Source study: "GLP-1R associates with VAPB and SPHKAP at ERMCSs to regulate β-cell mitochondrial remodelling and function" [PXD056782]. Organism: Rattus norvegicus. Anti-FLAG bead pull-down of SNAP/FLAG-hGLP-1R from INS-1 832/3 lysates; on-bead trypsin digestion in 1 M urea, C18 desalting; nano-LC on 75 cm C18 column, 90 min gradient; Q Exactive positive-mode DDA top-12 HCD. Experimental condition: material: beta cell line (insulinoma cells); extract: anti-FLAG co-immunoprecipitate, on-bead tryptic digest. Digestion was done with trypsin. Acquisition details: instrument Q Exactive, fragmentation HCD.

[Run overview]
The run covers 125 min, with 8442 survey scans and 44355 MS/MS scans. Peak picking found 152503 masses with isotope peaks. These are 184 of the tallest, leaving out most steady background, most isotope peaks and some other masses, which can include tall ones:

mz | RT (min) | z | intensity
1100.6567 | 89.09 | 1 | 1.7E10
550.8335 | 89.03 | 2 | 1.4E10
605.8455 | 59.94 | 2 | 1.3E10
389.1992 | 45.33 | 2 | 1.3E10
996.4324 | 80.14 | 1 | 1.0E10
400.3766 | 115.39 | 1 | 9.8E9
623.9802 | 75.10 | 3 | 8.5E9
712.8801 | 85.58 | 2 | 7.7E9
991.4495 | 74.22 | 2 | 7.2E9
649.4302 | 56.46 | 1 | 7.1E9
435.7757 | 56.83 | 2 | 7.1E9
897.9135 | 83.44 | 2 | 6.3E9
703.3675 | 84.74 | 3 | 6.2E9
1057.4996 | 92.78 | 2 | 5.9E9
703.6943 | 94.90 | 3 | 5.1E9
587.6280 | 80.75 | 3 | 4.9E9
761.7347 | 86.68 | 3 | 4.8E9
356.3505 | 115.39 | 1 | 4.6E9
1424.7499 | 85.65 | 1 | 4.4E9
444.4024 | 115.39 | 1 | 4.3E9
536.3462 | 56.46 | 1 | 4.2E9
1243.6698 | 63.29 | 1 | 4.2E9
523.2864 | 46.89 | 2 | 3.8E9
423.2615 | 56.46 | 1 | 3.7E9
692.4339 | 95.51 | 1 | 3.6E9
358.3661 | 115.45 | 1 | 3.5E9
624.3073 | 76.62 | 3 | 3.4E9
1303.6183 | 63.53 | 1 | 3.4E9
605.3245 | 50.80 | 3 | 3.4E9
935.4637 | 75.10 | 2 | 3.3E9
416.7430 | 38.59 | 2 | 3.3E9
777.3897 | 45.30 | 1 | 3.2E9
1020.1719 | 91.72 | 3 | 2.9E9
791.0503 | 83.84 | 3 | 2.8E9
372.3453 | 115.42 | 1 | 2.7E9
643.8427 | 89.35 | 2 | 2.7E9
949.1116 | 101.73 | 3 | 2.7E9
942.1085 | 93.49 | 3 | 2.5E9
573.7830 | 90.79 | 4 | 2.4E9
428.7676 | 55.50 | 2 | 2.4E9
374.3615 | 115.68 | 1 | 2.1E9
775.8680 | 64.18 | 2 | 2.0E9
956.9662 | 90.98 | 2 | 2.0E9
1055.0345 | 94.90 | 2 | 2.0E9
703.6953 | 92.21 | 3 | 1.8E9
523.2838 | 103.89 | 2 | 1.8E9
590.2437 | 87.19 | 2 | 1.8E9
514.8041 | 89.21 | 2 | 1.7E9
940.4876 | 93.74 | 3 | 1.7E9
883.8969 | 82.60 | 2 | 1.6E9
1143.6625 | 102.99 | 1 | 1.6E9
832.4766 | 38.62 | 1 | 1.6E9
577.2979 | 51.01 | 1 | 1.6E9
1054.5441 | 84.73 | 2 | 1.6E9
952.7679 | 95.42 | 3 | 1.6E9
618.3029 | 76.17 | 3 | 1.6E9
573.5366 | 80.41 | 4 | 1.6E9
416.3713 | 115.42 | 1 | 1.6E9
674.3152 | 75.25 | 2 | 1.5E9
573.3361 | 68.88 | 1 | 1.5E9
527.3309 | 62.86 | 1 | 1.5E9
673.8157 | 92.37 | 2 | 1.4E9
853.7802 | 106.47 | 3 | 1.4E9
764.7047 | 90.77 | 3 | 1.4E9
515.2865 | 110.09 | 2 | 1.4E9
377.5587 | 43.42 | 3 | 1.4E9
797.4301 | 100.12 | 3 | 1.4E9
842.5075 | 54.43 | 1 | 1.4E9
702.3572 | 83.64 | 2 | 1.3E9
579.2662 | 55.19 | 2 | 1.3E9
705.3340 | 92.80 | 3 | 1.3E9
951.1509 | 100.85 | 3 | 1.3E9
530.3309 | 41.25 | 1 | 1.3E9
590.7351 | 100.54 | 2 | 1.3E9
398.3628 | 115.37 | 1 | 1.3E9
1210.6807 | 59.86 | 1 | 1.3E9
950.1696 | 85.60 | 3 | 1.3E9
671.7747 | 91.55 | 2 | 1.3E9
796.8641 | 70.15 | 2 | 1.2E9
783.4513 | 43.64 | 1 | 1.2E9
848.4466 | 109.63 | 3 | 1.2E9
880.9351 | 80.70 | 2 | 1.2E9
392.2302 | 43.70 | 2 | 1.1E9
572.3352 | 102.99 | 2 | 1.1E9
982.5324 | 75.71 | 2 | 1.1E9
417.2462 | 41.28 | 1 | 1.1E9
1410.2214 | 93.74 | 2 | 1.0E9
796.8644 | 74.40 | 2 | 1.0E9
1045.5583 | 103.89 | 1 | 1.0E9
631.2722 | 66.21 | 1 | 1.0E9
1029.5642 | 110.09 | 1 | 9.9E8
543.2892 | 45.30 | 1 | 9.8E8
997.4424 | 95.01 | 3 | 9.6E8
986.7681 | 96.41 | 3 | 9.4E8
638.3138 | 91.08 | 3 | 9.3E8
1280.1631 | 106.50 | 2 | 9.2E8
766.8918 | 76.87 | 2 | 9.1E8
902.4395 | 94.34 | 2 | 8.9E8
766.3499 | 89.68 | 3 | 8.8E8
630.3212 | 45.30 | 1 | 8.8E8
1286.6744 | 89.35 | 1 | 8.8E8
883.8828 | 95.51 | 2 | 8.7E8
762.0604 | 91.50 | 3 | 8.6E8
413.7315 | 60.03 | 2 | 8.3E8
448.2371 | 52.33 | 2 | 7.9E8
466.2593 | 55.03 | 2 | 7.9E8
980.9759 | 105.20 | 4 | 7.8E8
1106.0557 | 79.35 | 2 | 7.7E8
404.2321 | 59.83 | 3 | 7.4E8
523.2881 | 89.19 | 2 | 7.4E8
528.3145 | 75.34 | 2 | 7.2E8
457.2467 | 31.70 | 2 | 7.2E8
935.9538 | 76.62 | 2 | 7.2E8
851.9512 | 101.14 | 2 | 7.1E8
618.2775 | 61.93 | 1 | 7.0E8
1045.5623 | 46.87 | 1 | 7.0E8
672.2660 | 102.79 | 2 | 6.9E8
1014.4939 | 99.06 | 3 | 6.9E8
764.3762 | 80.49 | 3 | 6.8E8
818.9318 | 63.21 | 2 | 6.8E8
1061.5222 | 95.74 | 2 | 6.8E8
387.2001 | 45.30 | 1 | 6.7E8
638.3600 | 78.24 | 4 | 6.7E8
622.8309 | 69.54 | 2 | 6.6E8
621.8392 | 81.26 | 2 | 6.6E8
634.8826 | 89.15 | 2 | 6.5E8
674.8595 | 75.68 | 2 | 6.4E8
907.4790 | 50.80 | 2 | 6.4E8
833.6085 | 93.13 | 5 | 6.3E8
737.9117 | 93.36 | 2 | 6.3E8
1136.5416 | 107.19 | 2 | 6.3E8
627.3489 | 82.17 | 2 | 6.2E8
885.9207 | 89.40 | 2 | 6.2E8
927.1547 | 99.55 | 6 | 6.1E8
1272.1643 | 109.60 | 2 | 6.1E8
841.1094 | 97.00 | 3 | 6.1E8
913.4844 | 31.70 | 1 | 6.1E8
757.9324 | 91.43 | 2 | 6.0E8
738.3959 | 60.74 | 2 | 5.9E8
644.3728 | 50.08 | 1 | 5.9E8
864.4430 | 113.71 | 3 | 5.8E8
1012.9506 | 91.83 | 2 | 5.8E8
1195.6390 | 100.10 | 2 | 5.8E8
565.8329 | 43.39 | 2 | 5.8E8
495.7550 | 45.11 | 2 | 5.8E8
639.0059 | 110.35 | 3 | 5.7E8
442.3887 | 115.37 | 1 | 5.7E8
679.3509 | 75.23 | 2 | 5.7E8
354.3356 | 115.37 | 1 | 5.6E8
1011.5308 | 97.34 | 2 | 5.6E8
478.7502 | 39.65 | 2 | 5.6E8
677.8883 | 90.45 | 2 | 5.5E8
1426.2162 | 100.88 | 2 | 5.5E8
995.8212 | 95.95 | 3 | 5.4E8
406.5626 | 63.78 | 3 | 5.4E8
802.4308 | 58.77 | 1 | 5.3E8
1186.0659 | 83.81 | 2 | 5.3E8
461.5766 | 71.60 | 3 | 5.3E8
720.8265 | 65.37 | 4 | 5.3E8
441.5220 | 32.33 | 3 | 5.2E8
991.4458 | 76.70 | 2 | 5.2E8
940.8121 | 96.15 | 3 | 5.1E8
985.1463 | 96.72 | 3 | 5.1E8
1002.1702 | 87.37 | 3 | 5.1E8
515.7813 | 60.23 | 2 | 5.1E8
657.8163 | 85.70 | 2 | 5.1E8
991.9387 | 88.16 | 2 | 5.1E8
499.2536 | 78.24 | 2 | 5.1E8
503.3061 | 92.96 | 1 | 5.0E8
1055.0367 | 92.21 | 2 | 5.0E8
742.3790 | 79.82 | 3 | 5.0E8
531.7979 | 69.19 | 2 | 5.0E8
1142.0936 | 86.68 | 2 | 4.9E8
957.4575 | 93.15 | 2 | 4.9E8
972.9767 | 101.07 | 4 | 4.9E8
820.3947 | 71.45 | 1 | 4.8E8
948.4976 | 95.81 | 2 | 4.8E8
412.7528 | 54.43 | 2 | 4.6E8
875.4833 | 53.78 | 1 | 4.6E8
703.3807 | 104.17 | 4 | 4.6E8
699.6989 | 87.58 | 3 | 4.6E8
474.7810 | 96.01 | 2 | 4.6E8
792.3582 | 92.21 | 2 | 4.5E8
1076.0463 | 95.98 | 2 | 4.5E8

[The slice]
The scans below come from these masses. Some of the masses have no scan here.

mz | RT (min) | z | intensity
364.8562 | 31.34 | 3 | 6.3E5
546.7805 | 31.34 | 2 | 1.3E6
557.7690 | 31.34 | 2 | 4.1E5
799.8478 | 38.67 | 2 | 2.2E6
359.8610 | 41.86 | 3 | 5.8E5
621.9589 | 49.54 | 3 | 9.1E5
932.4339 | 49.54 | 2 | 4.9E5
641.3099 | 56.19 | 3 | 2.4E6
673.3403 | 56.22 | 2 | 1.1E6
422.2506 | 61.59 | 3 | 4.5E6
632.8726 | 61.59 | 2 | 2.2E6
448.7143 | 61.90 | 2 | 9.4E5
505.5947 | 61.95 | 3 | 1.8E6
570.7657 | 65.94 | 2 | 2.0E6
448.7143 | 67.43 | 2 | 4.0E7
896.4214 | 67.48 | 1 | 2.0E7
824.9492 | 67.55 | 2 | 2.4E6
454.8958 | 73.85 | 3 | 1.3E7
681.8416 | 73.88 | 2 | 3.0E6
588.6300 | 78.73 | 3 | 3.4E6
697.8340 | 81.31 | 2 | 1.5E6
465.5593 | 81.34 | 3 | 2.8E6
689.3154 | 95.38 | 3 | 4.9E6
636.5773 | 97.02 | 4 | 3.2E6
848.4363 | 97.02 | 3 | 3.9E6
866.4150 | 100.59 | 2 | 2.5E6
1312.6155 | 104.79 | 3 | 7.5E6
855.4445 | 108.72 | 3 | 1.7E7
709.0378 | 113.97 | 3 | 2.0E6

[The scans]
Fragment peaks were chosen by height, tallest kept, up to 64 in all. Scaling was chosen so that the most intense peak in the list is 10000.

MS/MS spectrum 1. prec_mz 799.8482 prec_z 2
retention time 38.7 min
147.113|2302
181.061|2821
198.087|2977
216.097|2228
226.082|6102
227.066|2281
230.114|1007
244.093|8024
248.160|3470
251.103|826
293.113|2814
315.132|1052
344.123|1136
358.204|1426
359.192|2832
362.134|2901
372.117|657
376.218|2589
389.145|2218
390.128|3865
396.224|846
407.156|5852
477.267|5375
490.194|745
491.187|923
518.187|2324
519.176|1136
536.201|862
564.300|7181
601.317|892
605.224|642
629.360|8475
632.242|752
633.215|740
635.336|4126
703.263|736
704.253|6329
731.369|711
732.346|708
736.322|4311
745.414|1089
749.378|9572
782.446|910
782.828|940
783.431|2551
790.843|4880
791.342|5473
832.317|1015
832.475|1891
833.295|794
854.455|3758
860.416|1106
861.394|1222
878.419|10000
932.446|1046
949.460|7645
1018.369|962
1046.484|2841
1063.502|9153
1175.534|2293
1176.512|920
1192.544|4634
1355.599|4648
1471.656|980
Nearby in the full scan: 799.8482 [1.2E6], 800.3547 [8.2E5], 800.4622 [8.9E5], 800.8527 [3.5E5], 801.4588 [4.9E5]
Candidates, best first:
* QDYENAENASTQTK: very high
Matched peaks: 878.419 = y8, 749.378 = y7, 1063.502 = y10, 244.093 = b2, 949.460 = y9, 564.300 = y5, 704.253 = b6-NH3, 226.082 = b2-H2O, 407.156 = b3, 791.342 = prec-NH3++, 477.267 = y4, 790.843 = prec-H2O++, 1355.599 = y12, 1192.544 = y11, 635.336 = y6, 390.128 = b3-NH3, 248.160 = y2, 1046.484 = y10-NH3, 359.192 = y3-NH3, 293.113 = YE internal, 376.218 = y3, 518.187 = b4-H2O, 147.113 = y1, 227.066 = b2-NH3, 216.097 = a2, 389.145 = b3-H2O, 861.394 = y8-NH3, 519.176 = b4-NH3, 860.416 = y8-H2O, 315.132 = ENA internal, 832.317 = b7-H2O, 230.114 = TQ internal, 1018.369 = b9-NH3, 536.201 = b4, 833.295 = b7-NH3, 633.215 = b5-NH3, 703.263 = b6-H2O, 731.369 = y7-H2O, 732.346 = y7-NH3

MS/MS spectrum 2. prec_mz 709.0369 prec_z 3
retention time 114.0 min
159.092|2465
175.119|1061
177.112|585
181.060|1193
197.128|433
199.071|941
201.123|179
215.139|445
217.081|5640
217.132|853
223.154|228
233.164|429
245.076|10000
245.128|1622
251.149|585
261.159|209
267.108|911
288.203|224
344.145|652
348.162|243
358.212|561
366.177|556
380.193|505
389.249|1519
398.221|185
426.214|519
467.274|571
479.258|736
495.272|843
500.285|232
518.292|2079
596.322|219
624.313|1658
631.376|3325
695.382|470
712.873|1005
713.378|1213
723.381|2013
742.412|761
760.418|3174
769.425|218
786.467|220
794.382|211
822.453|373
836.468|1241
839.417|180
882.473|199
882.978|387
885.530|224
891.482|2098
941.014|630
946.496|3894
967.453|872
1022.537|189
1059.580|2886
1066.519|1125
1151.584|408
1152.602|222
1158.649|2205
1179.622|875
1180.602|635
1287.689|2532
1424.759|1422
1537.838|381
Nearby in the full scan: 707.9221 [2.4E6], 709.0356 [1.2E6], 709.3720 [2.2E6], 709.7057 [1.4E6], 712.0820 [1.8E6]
Candidates, best first:
* DEVPFLHEVLWELETLR: very high
Matched peaks: 245.076 = b2, 217.081 = a2, 946.496 = y7, 631.376 = y5, 760.418 = y6, 1059.580 = y8, 1287.689 = y10, 159.092 = imm(W), 1158.649 = y9, 891.482 = y14++, 518.292 = y4, 723.381 = PFLHEV internal, 624.313 = PFLHE internal, 245.128 = PF internal, 389.249 = y3, 1424.759 = y11, 713.378 = y11++ iso1, 1066.519 = b9, 175.119 = y1, 712.873 = y11++, 267.108 = HE internal, 967.453 = b8, 217.132 = PF-CO internal, 495.272 = PFLH internal, 742.412 = y6-H2O, 479.258 = LHEV internal, 344.145 = b3, 941.014 = y15++, 251.149 = LH internal, 358.212 = PFL internal, 366.177 = HEV internal, 380.193 = LHE internal, 215.139 = TL internal, 197.128 = VP internal, 233.164 = FL-CO internal, 882.978 = y14-H2O++ iso1, 1537.838 = y12, 500.285 = y4-H2O, 223.154 = LH-CO internal, 288.203 = y2, 769.425 = y12++, 261.159 = FL internal, 882.473 = y14-H2O++, 398.221 = FLH internal

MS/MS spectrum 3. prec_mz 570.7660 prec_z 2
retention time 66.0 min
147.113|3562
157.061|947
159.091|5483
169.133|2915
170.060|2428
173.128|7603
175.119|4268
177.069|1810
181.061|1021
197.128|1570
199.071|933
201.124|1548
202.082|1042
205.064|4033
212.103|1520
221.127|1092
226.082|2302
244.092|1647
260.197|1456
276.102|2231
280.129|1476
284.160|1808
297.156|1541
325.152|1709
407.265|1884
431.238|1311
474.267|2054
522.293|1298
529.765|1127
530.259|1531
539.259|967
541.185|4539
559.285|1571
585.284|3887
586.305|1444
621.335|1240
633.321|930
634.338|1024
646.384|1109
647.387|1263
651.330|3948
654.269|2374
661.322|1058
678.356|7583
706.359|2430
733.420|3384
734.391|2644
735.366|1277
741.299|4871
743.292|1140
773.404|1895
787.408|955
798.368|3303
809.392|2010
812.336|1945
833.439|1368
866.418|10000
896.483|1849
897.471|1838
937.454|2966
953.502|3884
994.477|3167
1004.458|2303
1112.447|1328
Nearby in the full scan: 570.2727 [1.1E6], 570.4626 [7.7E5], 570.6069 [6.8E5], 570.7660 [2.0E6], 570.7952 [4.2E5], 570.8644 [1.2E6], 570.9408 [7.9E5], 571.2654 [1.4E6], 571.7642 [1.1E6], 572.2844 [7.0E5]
Candidates, best first:
* ENVM(ox)EDFLK: high
Matched peaks: 651.330 = y5, 147.113 = y1, 798.368 = y6, 226.082 = b2-H2O, 407.265 = y3, 325.152 = b3-H2O, 244.092 = b2, 260.197 = y2, 833.439 = y7-CH4SO, 522.293 = y4, 633.321 = y5-H2O
Another precursor seems to contribute: WGYSSTAIVR (2+, m/z 570.30): 175.119 = y1, 646.384 = y6, 733.420 = y7, 896.483 = y8, 953.502 = y9

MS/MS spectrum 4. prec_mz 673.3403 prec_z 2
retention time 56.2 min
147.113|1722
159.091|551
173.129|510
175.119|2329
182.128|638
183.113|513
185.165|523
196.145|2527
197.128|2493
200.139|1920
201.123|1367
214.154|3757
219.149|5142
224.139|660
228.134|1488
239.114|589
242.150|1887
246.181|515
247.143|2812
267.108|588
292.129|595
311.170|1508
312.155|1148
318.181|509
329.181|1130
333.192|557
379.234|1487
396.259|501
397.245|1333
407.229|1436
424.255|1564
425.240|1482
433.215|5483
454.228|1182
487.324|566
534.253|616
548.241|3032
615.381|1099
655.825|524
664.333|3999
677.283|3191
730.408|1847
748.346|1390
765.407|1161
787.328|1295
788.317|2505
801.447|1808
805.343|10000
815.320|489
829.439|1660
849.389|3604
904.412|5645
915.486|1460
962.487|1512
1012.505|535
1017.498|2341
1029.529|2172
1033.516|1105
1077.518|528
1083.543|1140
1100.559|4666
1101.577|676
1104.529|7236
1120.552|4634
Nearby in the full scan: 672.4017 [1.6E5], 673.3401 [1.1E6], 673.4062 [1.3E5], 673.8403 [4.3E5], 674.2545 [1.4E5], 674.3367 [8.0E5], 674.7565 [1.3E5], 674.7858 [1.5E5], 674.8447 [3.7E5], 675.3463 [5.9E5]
Candidates, best first:
* QLSLVQEDGSNR: very high
Matched peaks: 805.343 = y7, 1104.529 = y10, 904.412 = y8, 433.215 = y4, 664.333 = prec-H2O++, 214.154 = a2, 677.283 = y6, 548.241 = y5, 788.317 = y7-NH3, 1017.498 = y9, 175.119 = y1, 200.139 = VQ-CO internal, 242.150 = b2, 424.255 = b4-H2O, 311.170 = b3-H2O, 228.134 = VQ internal, 425.240 = b4-NH3, 201.123 = LS internal, 787.328 = y7-H2O, 312.155 = b3-NH3, 329.181 = b3, 224.139 = b2-H2O, 183.113 = LS-H2O internal, 173.129 = LS-CO internal

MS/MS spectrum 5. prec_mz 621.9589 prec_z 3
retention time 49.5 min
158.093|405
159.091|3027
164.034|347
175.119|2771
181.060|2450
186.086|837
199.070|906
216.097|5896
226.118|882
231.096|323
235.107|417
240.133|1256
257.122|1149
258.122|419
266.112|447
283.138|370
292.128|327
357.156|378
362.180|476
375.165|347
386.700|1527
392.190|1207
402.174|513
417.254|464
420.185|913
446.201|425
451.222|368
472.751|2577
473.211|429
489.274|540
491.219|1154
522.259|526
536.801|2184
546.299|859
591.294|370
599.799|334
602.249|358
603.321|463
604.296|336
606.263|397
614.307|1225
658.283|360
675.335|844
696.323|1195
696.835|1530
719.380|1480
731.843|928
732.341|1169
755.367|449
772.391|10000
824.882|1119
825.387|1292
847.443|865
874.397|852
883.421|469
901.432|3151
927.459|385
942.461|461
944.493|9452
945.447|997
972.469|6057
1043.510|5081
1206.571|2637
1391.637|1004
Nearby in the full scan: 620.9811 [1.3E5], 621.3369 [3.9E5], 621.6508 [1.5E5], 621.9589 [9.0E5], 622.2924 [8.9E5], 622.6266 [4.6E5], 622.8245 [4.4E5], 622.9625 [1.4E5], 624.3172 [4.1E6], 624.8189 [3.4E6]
Candidates, best first:
* SQWAGGAYAAEPEENKR: very high
Matched peaks: 772.391 = y6, 972.469 = y8, 216.097 = b2, 1043.510 = y9, 901.432 = y7, 159.091 = imm(W), 175.119 = y1, 1206.571 = y10, 386.700 = y6++, 825.387 = y15++ iso1, 696.323 = y13++, 732.341 = y14++ iso1, 257.122 = AGGA internal, 824.882 = y15++, 1391.637 = y13, 731.843 = y14++, 199.070 = b2-NH3, 546.299 = y4, 874.397 = b9-H2O, 675.335 = y5, 186.086 = AGG internal, 522.259 = y9++, 402.174 = b3, 883.421 = y7-H2O, 417.254 = y3, 755.367 = y6-NH3, 473.211 = b4, 258.122 = WA internal, 235.107 = AY internal, 158.093 = y1-NH3, 451.222 = y7++, 658.283 = b7, 292.128 = GAY internal

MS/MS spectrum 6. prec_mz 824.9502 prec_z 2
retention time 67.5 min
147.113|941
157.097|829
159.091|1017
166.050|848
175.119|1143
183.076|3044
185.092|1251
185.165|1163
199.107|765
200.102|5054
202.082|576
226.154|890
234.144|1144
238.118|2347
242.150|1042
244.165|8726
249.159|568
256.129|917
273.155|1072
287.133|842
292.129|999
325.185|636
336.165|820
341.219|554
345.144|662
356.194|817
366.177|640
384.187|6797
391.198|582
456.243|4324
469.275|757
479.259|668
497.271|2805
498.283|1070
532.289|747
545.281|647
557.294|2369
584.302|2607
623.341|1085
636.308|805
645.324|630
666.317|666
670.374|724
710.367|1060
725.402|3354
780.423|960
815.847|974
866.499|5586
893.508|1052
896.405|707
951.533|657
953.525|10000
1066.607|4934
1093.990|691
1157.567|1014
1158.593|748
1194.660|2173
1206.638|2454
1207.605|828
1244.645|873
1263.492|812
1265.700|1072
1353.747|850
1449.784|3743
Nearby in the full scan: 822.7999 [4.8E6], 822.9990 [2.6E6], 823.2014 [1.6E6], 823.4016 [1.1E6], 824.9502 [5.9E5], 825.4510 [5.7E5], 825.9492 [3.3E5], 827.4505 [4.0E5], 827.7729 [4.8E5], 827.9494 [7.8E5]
Candidates, best first:
* AQPSAQISPVLTPDPK: very high
Matched peaks: 953.525 = y9, 244.165 = y2, 384.187 = b4, 866.499 = y8, 200.102 = b2, 1066.607 = y10, 456.243 = y4, 1449.784 = y14, 725.402 = y14++, 183.076 = b2-NH3, 497.271 = PSAQI internal, 584.302 = PSAQIS internal, 557.294 = y5, 238.118 = PSA-H2O internal, 1194.660 = y11, 185.092 = PS internal, 623.341 = PVLTPD internal, 1265.700 = y12, 242.150 = QI internal, 780.423 = y15-H2O++, 147.113 = y1, 256.129 = PSA internal, 226.154 = y2-H2O, 287.133 = SAQ internal, 157.097 = PS-CO internal, 356.194 = a4, 199.107 = TP internal, 670.374 = y6, 366.177 = b4-H2O

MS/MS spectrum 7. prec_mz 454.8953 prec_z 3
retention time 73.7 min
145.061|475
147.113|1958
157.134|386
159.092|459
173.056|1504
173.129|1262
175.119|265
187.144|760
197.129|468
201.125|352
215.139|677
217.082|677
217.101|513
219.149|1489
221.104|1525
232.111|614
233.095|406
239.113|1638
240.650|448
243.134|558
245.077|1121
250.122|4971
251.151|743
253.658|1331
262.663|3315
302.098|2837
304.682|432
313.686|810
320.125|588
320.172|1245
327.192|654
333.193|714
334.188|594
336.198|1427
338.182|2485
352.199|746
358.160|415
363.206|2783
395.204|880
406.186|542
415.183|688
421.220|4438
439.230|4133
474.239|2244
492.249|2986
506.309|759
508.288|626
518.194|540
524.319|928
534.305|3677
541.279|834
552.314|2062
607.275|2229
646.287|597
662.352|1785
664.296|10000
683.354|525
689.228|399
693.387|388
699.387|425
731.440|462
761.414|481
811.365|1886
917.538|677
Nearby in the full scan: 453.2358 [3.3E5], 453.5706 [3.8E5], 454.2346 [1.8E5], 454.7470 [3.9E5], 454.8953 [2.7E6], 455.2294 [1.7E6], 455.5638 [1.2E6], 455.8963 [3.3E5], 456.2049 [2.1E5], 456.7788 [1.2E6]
Candidates, best first:
* SLHTLFGDELCK: very high
Matched peaks: 664.296 = y6, 250.122 = y2, 421.220 = b4-H2O, 439.230 = b4, 534.305 = b5-H2O, 492.249 = y4, 302.098 = GDE internal, 363.206 = y3, 338.182 = b3, 474.239 = y4-H2O, 607.275 = y5, 552.314 = b5, 147.113 = y1, 811.365 = y7, 239.113 = HT internal, 221.104 = HT-H2O internal, 173.056 = GD internal, 173.129 = a2, 320.172 = b3-H2O, 245.077 = DE internal, 524.319 = a5, 187.144 = TL-CO internal, 352.199 = LHT internal, 251.151 = LH internal, 415.183 = GDEL internal, 217.082 = DE-CO internal, 215.139 = TL internal, 232.111 = y2-H2O, 646.287 = y6-H2O, 334.188 = LHT-H2O internal, 320.125 = FGD internal, 243.134 = EL internal, 406.186 = y7++, 217.101 = LC internal, 145.061 = GD-CO internal, 197.129 = TL-H2O internal, 699.387 = b6, 358.160 = DEL internal, 233.095 = y2-NH3, 201.125 = b2

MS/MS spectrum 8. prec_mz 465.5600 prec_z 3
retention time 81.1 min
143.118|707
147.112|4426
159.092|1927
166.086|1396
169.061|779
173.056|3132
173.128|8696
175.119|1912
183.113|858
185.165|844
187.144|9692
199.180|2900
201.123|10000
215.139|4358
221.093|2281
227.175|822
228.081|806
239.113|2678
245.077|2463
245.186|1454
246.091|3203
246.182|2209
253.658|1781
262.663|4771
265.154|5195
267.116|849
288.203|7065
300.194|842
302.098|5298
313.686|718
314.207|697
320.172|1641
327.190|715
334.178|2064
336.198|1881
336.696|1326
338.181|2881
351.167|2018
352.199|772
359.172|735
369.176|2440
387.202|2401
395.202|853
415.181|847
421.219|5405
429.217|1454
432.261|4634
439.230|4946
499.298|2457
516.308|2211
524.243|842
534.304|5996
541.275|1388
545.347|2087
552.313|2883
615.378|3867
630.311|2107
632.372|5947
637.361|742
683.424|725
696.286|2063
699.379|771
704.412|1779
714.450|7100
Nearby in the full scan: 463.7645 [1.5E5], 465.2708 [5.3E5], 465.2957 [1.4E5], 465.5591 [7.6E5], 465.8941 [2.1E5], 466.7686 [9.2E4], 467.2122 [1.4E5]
Relative to scan 7, this peptide measures about 31.99 Da heavier. The peaks in common include scan 7's b2, b3, b4, b5, b6 and y1. Shifted by that mass: that scan's y4 to 524.243, y6 to 696.286.
Candidates, best first:
* SLHTLFGDELC(diox)K: high
Matched peaks: 201.123 = b2, 173.128 = a2, 534.304 = b5-H2O, 421.219 = b4-H2O, 302.098 = GDE internal, 439.230 = b4, 147.112 = y1, 552.313 = b5, 338.181 = b3, 696.286 = y6, 320.172 = b3-H2O, 183.113 = b2-H2O, 415.181 = GDEL internal, 524.243 = y4, 352.199 = LHT internal, 699.379 = b6

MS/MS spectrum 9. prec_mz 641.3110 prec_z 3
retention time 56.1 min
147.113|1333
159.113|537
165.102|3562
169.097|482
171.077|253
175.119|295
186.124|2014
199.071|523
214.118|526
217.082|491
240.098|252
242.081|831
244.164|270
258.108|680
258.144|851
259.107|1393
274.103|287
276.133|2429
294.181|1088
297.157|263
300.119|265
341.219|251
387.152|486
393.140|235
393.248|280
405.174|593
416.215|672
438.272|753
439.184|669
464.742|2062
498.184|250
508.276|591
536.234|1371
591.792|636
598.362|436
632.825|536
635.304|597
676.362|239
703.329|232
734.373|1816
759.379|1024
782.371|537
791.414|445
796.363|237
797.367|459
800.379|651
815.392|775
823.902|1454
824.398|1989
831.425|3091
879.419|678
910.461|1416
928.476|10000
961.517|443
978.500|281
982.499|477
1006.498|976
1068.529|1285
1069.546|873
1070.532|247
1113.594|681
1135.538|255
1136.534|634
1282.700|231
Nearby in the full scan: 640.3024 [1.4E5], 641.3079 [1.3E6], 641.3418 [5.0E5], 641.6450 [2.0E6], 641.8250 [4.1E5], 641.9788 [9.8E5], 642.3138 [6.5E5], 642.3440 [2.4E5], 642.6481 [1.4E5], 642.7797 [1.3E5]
Candidates, best first:
* FQESTSEGKPPPEDVFK: very high
Matched peaks: 928.476 = y8, 831.425 = y7, 276.133 = b2, 464.742 = y8++, 186.124 = GK internal, 824.398 = y15++ iso1, 734.373 = y6, 823.902 = y15++, 910.461 = y8-H2O, 259.107 = b2-NH3, 536.234 = PPPED internal, 147.113 = y1, 294.181 = y2, 759.379 = y14++, 815.392 = y15-NH3++, 1113.594 = y10, 258.108 = QE internal, 416.215 = y7++, 439.184 = PPED internal, 635.304 = prec-H2O+++, 405.174 = b3, 508.276 = y4, 199.071 = ES-H2O internal, 217.082 = ES internal, 274.103 = SEG internal, 393.248 = y3, 240.098 = QE-H2O internal

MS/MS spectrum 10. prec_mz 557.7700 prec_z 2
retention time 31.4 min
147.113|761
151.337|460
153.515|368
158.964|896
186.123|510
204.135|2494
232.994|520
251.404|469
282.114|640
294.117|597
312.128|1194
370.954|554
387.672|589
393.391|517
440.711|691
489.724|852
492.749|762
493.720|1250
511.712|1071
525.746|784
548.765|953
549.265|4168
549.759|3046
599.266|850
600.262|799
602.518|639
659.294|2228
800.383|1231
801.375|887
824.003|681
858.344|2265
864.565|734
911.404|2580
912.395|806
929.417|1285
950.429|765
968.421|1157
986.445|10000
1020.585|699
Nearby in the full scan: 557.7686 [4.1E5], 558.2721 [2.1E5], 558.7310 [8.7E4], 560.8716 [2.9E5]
Candidates, best first:
* KGESSVSVDGK plus a sodium ion in place of a proton (+21.982 Da), site not determined: high
Matched peaks: 986.445 = y10, 549.265 = prec-NH3++, 911.404 = b9, 204.135 = y2, 929.417 = y9, 493.720 = y10++, 800.383 = y8, 968.421 = b10, 548.765 = prec-H2O++, 912.395 = y9-NH3, 950.429 = b10-H2O, 147.113 = y1, 186.123 = b2

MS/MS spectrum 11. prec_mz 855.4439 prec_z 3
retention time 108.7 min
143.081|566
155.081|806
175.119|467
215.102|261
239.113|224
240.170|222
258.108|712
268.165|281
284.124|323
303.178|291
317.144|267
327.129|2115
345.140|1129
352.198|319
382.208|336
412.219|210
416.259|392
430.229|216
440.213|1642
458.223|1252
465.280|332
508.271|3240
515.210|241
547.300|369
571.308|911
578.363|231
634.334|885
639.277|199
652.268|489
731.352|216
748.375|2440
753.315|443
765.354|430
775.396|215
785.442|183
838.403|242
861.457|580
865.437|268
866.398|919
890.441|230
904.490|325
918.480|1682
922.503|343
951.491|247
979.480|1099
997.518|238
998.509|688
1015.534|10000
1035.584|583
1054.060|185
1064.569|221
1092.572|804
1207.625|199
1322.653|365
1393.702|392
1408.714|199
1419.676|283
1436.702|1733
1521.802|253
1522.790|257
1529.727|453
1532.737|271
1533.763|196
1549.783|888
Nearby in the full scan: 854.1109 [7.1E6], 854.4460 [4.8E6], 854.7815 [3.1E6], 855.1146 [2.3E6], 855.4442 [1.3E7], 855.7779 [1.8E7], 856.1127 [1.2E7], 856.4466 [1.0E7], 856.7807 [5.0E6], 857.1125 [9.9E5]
Candidates, best first:
* (carb)-VDSILLTHIGDDNLPGINSMLQR: high
Matched peaks: 1015.534 = y9, 508.271 = y9++, 748.375 = y6, 327.129 = b3-H2O, 1436.702 = b13, 918.480 = y8, 440.213 = b4-H2O, 458.223 = b4, 345.140 = b3, 571.308 = b5, 1549.783 = b14, 634.334 = y5, 155.081 = PG internal, 258.108 = b2, 998.509 = y9-NH3, 1035.584 = b9, 861.457 = y7, 143.081 = b1, 175.119 = y1, 1529.727 = y14, 416.259 = y3, 547.300 = y4, 1322.653 = b12, 922.503 = b8, 382.208 = NLPG internal, 465.280 = LLTH internal, 904.490 = b8-H2O, 352.198 = LTH internal, 303.178 = y2, 1419.676 = b13-NH3, 268.165 = LPG internal, 317.144 = a3, 997.518 = y18++, 890.441 = y16++, 239.113 = TH internal, 731.352 = y6-NH3, 430.229 = a4, 775.396 = b14++, 1207.625 = b11, 1408.714 = a13, 1054.060 = y19++, 785.442 = b7

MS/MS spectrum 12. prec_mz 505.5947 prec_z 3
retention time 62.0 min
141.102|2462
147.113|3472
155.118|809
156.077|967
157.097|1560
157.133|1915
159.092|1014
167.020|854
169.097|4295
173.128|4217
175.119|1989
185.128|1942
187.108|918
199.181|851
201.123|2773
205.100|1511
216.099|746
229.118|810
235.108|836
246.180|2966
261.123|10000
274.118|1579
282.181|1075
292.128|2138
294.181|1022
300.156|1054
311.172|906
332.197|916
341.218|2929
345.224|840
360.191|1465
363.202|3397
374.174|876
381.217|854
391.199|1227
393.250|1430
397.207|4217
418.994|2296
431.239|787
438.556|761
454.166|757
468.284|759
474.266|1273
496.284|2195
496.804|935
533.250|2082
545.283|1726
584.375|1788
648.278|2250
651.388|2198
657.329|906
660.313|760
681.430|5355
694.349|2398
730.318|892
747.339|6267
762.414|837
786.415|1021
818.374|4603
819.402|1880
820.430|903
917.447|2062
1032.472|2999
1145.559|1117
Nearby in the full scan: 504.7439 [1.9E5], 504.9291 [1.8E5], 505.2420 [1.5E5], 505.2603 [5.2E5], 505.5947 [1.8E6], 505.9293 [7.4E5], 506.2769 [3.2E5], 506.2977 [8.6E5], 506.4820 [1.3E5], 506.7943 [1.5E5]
Candidates, best first:
* LSPALDVASDNHFK isolated at M+1: very high
Matched peaks: 747.339 = y6, 818.374 = y7, 173.128 = a2, 397.207 = PALD internal, 147.113 = y1, 1032.472 = y9, 201.123 = b2, 917.447 = y8, 545.283 = y4, 1145.559 = y10, 282.181 = PAL internal, 300.156 = ALD internal, 294.181 = y2, 657.329 = y12++, 730.318 = y6-NH3, 374.174 = y6++, 431.239 = y3, 438.556 = y12+++, 660.313 = y5, 454.166 = SDNH internal

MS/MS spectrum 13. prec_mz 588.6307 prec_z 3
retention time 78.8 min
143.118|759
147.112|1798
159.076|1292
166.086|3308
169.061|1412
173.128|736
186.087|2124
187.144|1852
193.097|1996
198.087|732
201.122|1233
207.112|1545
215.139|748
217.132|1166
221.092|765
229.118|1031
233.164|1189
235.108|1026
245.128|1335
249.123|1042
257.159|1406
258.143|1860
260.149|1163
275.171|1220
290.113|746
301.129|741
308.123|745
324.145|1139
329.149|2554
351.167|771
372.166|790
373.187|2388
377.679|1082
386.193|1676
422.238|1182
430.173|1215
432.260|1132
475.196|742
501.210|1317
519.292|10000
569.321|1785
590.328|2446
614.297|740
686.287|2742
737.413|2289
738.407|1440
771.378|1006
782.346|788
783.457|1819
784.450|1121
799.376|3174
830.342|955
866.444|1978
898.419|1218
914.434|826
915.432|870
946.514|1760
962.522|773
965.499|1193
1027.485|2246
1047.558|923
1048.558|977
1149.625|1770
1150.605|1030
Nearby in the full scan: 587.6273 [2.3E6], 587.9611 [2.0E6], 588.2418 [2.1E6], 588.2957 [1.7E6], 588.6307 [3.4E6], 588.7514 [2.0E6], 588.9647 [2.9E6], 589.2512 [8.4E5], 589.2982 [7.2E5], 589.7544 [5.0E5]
Candidates, best first:
* GQEYHAIVEFAPFQK: very high
Matched peaks: 519.292 = y4, 799.376 = b7, 686.287 = b6, 590.328 = y5, 373.187 = PFQ internal, 1027.485 = b9, 186.087 = b2, 866.444 = y7, 258.143 = y2-NH3, 147.112 = y1, 1149.625 = y10, 169.061 = b2-NH3, 257.159 = y2-H2O, 501.210 = EYHA internal, 275.171 = y2, 430.173 = EYH internal, 965.499 = y8, 422.238 = y3, 260.149 = y4++, 771.378 = a7, 372.166 = YHA internal, 782.346 = b7-NH3, 614.297 = b11-H2O++

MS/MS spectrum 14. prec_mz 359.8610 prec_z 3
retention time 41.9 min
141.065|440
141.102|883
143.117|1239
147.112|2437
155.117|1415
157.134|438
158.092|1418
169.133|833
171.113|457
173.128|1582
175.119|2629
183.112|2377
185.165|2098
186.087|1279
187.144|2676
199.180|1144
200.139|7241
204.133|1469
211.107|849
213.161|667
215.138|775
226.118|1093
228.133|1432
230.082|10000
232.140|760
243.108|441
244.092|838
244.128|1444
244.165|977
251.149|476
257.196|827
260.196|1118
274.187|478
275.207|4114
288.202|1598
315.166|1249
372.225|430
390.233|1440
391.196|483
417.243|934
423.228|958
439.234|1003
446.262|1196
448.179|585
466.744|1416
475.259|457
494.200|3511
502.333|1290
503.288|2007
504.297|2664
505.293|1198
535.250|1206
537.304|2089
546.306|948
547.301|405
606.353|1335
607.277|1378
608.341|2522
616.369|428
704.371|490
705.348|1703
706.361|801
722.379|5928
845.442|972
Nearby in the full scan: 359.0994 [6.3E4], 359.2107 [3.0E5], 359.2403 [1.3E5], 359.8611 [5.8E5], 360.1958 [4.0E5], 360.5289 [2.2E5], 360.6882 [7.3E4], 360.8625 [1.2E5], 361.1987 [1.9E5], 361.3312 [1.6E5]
Candidates, best first:
* GANINAFDKK: very high
Matched peaks: 722.379 = y6, 275.207 = y2, 608.341 = y5, 147.112 = y1, 537.304 = y4, 705.348 = y6-NH3, 390.233 = y3, 466.744 = y8-NH3++, 257.196 = y2-H2O, 448.179 = NAFD internal, 704.371 = y6-H2O, 391.196 = FDK internal, 475.259 = y8++, 243.108 = b3, 372.225 = y3-H2O

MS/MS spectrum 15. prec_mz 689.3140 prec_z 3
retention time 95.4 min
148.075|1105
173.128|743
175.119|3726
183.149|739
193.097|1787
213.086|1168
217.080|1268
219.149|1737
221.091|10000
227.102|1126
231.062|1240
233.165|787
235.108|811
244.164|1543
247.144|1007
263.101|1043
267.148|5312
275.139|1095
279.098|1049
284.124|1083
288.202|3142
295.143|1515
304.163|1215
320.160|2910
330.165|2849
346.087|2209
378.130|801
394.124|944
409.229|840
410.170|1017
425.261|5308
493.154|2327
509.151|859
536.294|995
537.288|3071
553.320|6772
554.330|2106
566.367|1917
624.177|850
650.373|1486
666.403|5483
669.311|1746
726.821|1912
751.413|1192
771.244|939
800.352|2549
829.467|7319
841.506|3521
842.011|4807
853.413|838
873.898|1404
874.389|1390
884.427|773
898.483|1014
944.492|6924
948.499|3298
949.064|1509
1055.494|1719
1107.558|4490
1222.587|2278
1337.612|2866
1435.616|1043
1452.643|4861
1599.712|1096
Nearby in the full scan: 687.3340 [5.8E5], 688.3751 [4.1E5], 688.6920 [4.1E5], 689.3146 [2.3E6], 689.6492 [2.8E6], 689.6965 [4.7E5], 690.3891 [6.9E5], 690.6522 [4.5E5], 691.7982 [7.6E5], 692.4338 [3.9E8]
Candidates, best first:
* YGVFFDDDYDYLQHLR: very high
Matched peaks: 221.091 = b2, 829.467 = y6, 944.492 = y7, 553.320 = y4, 666.403 = y5, 267.148 = FF-CO internal, 425.261 = y3, 1452.643 = y11, 1107.558 = y8, 175.119 = y1, 288.202 = y2, 320.160 = b3, 1337.612 = y10, 800.352 = y12++, 493.154 = FDDD internal, 1222.587 = y9, 346.087 = DDD internal, 726.821 = y11++, 193.097 = a2, 669.311 = y10++, 219.149 = VF-CO internal, 295.143 = FF internal, 873.898 = y13++, 231.062 = DD internal, 304.163 = GVF internal, 1599.712 = y12, 279.098 = DY internal, 263.101 = FD internal, 1435.616 = y11-NH3, 410.170 = FFD internal, 247.144 = VF internal, 536.294 = y4-NH3, 394.124 = DDY internal, 509.151 = DDDY internal, 235.108 = FD-CO internal, 378.130 = FDD internal

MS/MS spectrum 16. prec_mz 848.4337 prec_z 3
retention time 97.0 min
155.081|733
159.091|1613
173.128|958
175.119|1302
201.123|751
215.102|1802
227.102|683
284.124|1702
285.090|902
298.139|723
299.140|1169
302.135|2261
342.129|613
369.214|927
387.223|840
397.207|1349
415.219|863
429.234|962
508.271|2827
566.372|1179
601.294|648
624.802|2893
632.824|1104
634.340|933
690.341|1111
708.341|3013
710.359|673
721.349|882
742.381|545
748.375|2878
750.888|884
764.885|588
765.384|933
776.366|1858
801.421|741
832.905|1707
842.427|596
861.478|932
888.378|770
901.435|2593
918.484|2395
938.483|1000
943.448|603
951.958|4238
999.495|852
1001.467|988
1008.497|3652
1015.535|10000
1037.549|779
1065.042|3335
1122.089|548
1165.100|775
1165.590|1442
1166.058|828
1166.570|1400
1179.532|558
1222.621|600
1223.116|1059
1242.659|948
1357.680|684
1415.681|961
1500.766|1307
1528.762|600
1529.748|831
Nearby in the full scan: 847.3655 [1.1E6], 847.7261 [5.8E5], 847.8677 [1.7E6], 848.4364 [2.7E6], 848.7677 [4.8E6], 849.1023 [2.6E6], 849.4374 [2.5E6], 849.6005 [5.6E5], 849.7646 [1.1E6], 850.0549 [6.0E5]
Compared with scan 11, this peptide measures about 21.03 Da lighter. Recurring here: scan 11's y1, y5, y6, y8, y9 and y9++. Shifted by that mass, divided by the ion's charge: that scan's b13 to 1415.681, b14 to 1528.762, b14++ to 764.885.
Candidates, best first:
* VDSILLTHIGDDNLPGINSMLQR and a sodium ion in place of a proton (+21.982 Da), position not fixed by the fragments: high
Matched peaks: 1015.535 = y9, 951.958 = y17++, 1008.497 = y18++, 1065.042 = y19++, 708.341 = b13++, 748.375 = y6, 508.271 = y9++, 901.435 = y16++, 918.484 = y8, 302.135 = b3, 776.366 = y14++, 215.102 = b2, 832.905 = y15++, 284.124 = b3-H2O, 397.207 = b4-H2O, 1500.766 = a14, 175.119 = y1, 1223.116 = y22++ iso1, 429.234 = DSIL internal, 1415.681 = b13, 173.128 = SI-CO internal, 1242.659 = y11, 634.340 = y5, 765.384 = b14++ iso1, 415.219 = b4, 999.495 = y18-H2O++, 387.223 = a4, 1165.100 = y21++, 201.123 = SI internal, 155.081 = PG internal, 1357.680 = y12, 943.448 = y17-NH3++, 1222.621 = y22++, 1528.762 = b14, 842.427 = prec-H2O+++, 764.885 = b14++

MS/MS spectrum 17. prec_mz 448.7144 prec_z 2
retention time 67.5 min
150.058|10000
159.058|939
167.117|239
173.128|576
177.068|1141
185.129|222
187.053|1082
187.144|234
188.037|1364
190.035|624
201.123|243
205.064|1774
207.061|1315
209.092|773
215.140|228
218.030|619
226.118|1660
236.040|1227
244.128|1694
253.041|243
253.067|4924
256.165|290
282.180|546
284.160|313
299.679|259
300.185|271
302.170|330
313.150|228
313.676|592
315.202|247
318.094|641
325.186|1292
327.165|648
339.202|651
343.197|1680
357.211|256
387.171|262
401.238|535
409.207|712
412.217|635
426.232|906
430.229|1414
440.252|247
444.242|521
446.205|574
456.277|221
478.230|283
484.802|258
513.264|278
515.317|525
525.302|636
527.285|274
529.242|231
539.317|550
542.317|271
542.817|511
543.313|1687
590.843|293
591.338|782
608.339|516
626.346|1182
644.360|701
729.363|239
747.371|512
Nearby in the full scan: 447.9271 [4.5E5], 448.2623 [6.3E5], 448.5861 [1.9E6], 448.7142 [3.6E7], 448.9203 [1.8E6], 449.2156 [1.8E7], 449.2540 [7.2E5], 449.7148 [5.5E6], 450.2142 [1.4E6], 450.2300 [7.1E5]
Candidates, best first:
* DKVSLTCM: very high
Matched peaks: 150.058 = y1, 253.067 = y2, 205.064 = TC internal, 244.128 = b2, 543.313 = b5, 343.197 = b3, 226.118 = b2-H2O, 430.229 = b4, 325.186 = b3-H2O, 626.346 = b6-H2O, 177.068 = TC-CO internal, 187.053 = TC-H2O internal, 644.360 = b6, 525.302 = b5-H2O, 412.217 = b4-H2O, 313.676 = b6-H2O++, 173.128 = SL-CO internal, 401.238 = VSLT internal, 515.317 = a5, 747.371 = b7, 302.170 = SLT internal, 284.160 = SLT-H2O internal, 315.202 = a3, 201.123 = SL internal, 729.363 = b7-H2O, 187.144 = LT-CO internal, 215.140 = LT internal

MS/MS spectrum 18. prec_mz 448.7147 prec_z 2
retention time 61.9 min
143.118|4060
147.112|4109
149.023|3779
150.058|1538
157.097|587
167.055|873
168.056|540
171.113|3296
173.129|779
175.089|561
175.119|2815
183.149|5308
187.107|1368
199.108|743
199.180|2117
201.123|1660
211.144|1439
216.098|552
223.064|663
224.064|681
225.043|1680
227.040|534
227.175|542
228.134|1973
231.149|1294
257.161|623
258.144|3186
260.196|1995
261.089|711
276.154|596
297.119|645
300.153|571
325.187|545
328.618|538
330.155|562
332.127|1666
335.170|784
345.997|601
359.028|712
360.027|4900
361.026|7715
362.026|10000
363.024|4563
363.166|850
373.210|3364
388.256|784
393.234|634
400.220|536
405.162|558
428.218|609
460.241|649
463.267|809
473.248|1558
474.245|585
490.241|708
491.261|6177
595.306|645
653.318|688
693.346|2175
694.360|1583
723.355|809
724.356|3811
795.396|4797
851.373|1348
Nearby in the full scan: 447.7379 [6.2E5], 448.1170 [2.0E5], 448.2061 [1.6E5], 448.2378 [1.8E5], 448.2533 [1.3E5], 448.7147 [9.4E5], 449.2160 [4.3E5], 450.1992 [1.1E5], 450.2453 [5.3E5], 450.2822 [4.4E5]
Candidates, best first: no confident match

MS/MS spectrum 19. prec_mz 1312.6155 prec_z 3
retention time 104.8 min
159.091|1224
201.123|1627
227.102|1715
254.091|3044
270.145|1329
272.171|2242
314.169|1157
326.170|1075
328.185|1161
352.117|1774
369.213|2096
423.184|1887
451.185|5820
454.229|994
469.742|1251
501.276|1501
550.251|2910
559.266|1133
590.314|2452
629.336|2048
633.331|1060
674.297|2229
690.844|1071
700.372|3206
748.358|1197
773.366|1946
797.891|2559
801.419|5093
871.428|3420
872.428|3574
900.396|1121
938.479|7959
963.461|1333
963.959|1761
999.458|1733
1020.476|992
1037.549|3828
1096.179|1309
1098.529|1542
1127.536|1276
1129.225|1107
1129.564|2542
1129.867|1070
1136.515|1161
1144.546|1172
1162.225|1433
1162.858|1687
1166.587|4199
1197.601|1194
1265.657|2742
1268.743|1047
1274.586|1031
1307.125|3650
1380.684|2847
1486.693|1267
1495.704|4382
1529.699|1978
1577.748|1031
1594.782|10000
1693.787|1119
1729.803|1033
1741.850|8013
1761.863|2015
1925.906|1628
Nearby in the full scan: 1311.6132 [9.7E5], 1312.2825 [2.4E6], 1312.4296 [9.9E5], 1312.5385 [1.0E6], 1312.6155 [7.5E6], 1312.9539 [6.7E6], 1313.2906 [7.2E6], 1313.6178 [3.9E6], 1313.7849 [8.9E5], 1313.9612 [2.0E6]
Candidates, best first:
* VTC(triox)VVVDVSEEEPDVQFSWFVNNVEVHTAQTQPR: low
Matched peaks: 938.479 = y8, 451.185 = b4, 801.419 = y7, 1166.587 = y10, 1037.549 = y9, 700.372 = y6, 550.251 = b5, 1265.657 = y11, 272.171 = y2, 629.336 = y5, 352.117 = b3, 201.123 = b2, 501.276 = y4, 469.742 = y8++, 159.091 = imm(W), 328.185 = VEV internal, 314.169 = VVD internal, 1693.787 = y29++, 633.331 = y11++, 1577.748 = y27-H2O++

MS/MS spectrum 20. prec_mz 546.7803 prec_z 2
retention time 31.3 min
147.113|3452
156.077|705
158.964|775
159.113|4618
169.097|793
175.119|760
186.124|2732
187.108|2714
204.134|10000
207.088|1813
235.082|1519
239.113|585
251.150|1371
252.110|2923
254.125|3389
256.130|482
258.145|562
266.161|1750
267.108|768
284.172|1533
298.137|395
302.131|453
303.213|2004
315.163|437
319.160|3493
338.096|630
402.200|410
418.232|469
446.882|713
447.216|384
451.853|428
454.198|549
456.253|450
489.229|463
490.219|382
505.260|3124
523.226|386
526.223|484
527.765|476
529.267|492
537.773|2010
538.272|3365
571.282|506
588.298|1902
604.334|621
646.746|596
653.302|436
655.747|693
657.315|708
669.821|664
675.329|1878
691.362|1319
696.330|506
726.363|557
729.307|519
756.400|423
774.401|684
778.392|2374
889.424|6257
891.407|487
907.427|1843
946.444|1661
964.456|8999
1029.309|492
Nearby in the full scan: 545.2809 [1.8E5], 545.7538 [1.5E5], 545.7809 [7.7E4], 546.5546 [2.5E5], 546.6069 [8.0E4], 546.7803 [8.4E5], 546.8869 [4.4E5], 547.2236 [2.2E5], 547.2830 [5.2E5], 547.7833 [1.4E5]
Relative to scan 10, the neutral mass is about 21.98 Da lighter. Shared peaks include that scan's b2, y1 and y2. Shifted by that mass: that scan's b9 to 889.424, b10 to 946.444, y8 to 778.392, y9 to 907.427, y10 to 964.456.
Candidates, best first:
* KGESSVSVDGK: very high
Matched peaks: 204.134 = y2, 964.456 = y10, 889.424 = b9, 319.160 = y3, 147.113 = y1, 505.260 = y5, 186.124 = b2, 187.108 = y2-NH3, 778.392 = y8, 537.773 = prec-H2O++, 588.298 = b6, 675.329 = b7, 907.427 = y9, 946.444 = b10, 691.362 = y7, 169.097 = b2-NH3, 657.315 = b7-H2O, 774.401 = b8, 604.334 = y6, 418.232 = y4, 489.229 = b5, 302.131 = y3-NH3, 315.163 = b3, 402.200 = b4, 298.137 = b3-NH3

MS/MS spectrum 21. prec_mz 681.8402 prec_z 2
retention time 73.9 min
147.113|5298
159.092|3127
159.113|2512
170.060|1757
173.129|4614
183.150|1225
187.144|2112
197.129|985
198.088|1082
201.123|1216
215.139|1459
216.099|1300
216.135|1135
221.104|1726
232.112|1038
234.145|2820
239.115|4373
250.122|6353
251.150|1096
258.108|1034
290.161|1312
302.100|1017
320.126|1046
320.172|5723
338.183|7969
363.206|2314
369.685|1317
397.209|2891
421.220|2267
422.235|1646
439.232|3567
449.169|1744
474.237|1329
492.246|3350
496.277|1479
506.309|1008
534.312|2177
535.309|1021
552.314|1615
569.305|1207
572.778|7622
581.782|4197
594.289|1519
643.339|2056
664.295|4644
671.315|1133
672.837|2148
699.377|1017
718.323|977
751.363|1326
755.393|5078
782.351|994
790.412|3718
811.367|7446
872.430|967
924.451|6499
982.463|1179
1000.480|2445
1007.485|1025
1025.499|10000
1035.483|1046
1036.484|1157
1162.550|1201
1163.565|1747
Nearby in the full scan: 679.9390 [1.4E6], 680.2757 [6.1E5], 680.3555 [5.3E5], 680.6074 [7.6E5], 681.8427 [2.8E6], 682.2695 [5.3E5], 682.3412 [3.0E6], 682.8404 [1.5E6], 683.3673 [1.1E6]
The same neutral mass as scan 7, at another charge and at about the same time. Shared peaks include scan 7's b5, b6, y1, y2, y3, y4, y6 and y7.
Candidates, best first:
* SLHTLFGDELCK: very high
Matched peaks: 1025.499 = y9, 338.183 = b3, 572.778 = y10-H2O++, 811.367 = y7, 924.451 = y8, 250.122 = y2, 320.172 = b3-H2O, 147.113 = y1, 664.295 = y6, 173.129 = a2, 239.115 = HT internal, 581.782 = y10++, 439.232 = b4, 492.246 = y4, 1000.480 = b9, 363.206 = y3, 421.220 = b4-H2O, 672.837 = prec-H2O++, 187.144 = TL-CO internal, 449.169 = FGDE internal, 221.104 = HT-H2O internal, 552.314 = b5, 215.139 = TL internal, 474.237 = y4-H2O, 201.123 = b2, 1162.550 = y10, 982.463 = b9-H2O, 251.150 = LH internal, 320.126 = FGD internal, 232.112 = y2-H2O, 1007.485 = y9-H2O, 302.100 = GDE internal, 699.377 = b6, 197.129 = TL-H2O internal

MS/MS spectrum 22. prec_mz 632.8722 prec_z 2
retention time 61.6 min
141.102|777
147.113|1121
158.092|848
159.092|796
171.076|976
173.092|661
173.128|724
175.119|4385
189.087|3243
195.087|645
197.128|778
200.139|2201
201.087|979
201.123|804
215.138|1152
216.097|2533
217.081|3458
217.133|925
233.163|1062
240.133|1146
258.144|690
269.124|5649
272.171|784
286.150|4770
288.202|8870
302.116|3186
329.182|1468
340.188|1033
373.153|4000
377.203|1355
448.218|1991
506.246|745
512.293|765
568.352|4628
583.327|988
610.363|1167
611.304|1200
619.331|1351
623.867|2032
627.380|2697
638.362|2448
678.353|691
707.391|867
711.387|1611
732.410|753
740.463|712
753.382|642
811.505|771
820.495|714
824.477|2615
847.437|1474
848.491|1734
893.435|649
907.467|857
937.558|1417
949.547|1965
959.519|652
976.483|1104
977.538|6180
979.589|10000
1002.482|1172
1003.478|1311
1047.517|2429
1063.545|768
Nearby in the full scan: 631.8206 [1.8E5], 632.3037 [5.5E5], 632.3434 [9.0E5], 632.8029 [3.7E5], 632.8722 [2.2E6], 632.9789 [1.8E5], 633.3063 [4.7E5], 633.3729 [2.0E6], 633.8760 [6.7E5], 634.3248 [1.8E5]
Candidates, best first:
* ERPAAIPIEIR: very high
Matched peaks: 979.589 = y9, 288.202 = y2, 977.538 = b9, 269.124 = b2-NH3, 286.150 = b2, 568.352 = y10++, 175.119 = y1, 627.380 = y5, 638.362 = b6, 623.867 = prec-H2O++, 949.547 = a9, 848.491 = b8, 610.363 = a6, 240.133 = PAA internal, 340.188 = PIE internal, 158.092 = y1-NH3, 811.505 = y7, 740.463 = y6, 959.519 = b9-H2O

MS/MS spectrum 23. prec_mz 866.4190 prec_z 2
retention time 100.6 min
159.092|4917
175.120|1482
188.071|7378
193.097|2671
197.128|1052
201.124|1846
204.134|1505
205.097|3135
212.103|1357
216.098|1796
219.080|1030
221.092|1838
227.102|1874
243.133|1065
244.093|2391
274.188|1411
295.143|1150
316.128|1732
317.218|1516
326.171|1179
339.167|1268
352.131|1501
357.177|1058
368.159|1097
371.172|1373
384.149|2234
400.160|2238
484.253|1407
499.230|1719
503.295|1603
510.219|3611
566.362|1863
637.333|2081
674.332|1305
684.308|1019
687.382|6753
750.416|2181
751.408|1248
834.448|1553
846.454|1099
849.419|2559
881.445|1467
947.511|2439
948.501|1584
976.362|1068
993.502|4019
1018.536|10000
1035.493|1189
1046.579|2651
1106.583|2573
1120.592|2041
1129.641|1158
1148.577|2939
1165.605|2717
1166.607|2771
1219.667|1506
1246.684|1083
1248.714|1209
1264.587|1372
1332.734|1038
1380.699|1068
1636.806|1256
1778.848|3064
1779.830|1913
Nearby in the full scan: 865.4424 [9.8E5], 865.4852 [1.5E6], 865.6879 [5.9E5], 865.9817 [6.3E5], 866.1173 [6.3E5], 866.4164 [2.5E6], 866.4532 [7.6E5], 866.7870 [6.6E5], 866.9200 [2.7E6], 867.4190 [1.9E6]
Candidates, best first:
* GYMSQFPSFPSWLGK: high
Matched peaks: 1018.536 = y9, 687.382 = y6, 159.092 = imm(W), 1148.577 = y10-NH3, 1166.607 = y10 iso1, 1165.605 = y10, 193.097 = a2, 221.092 = b2, 503.295 = y4, 834.448 = y7, 317.218 = y3, 204.134 = y2, 352.131 = b3, 484.253 = PSWL internal, 371.172 = PSW internal, 1380.699 = y12
Another precursor seems to contribute: FDHVPLATPNGDILIQDLSFEVR (3+, m/z 866.12): 175.120 = y1, 274.188 = y2, 400.160 = b3, 499.230 = b4, 637.333 = y5, 750.416 = y6, 993.502 = y8, 1106.583 = y9, 1219.667 = y10, 1264.587 = b12

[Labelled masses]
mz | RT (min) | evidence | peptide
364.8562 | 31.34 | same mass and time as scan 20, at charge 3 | KGESSVSVDGK
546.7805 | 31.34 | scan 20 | KGESSVSVDGK
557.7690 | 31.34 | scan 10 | KGESSVSVDGK, carrying a sodium ion in place of a proton (+21.982 Da) at an undetermined site
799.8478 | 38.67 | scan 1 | QDYENAENASTQTK
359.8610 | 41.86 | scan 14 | GANINAFDKK
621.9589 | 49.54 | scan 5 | SQWAGGAYAAEPEENKR
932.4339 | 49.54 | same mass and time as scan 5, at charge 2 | SQWAGGAYAAEPEENKR
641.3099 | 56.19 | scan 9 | FQESTSEGKPPPEDVFK
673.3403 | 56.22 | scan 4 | QLSLVQEDGSNR
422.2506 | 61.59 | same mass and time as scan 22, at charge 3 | ERPAAIPIEIR
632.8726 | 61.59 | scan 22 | ERPAAIPIEIR
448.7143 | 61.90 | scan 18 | unlabelled
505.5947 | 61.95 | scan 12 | LSPALDVASDNHFK isolated at M+1
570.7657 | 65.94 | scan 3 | ENVM(ox)EDFLK
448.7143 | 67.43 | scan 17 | DKVSLTCM
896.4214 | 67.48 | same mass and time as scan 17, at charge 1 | DKVSLTCM
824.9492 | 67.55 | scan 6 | AQPSAQISPVLTPDPK
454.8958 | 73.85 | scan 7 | SLHTLFGDELCK
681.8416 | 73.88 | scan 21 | SLHTLFGDELCK
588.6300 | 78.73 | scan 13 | GQEYHAIVEFAPFQK
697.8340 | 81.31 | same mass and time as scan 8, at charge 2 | SLHTLFGDELC(diox)K
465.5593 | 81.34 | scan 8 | SLHTLFGDELC(diox)K
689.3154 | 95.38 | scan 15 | YGVFFDDDYDYLQHLR
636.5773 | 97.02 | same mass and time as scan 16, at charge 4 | VDSILLTHIGDDNLPGINSMLQR with a sodium ion in place of a proton (+21.982 Da); the site is not settled
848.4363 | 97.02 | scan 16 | VDSILLTHIGDDNLPGINSMLQR with a sodium ion in place of a proton (+21.982 Da); the site is not settled
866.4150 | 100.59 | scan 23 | GYMSQFPSFPSWLGK
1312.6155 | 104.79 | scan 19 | VTC(triox)VVVDVSEEEPDVQFSWFVNNVEVHTAQTQPR (only a guess)
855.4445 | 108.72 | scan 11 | (carb)-VDSILLTHIGDDNLPGINSMLQR
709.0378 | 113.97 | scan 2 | DEVPFLHEVLWELETLR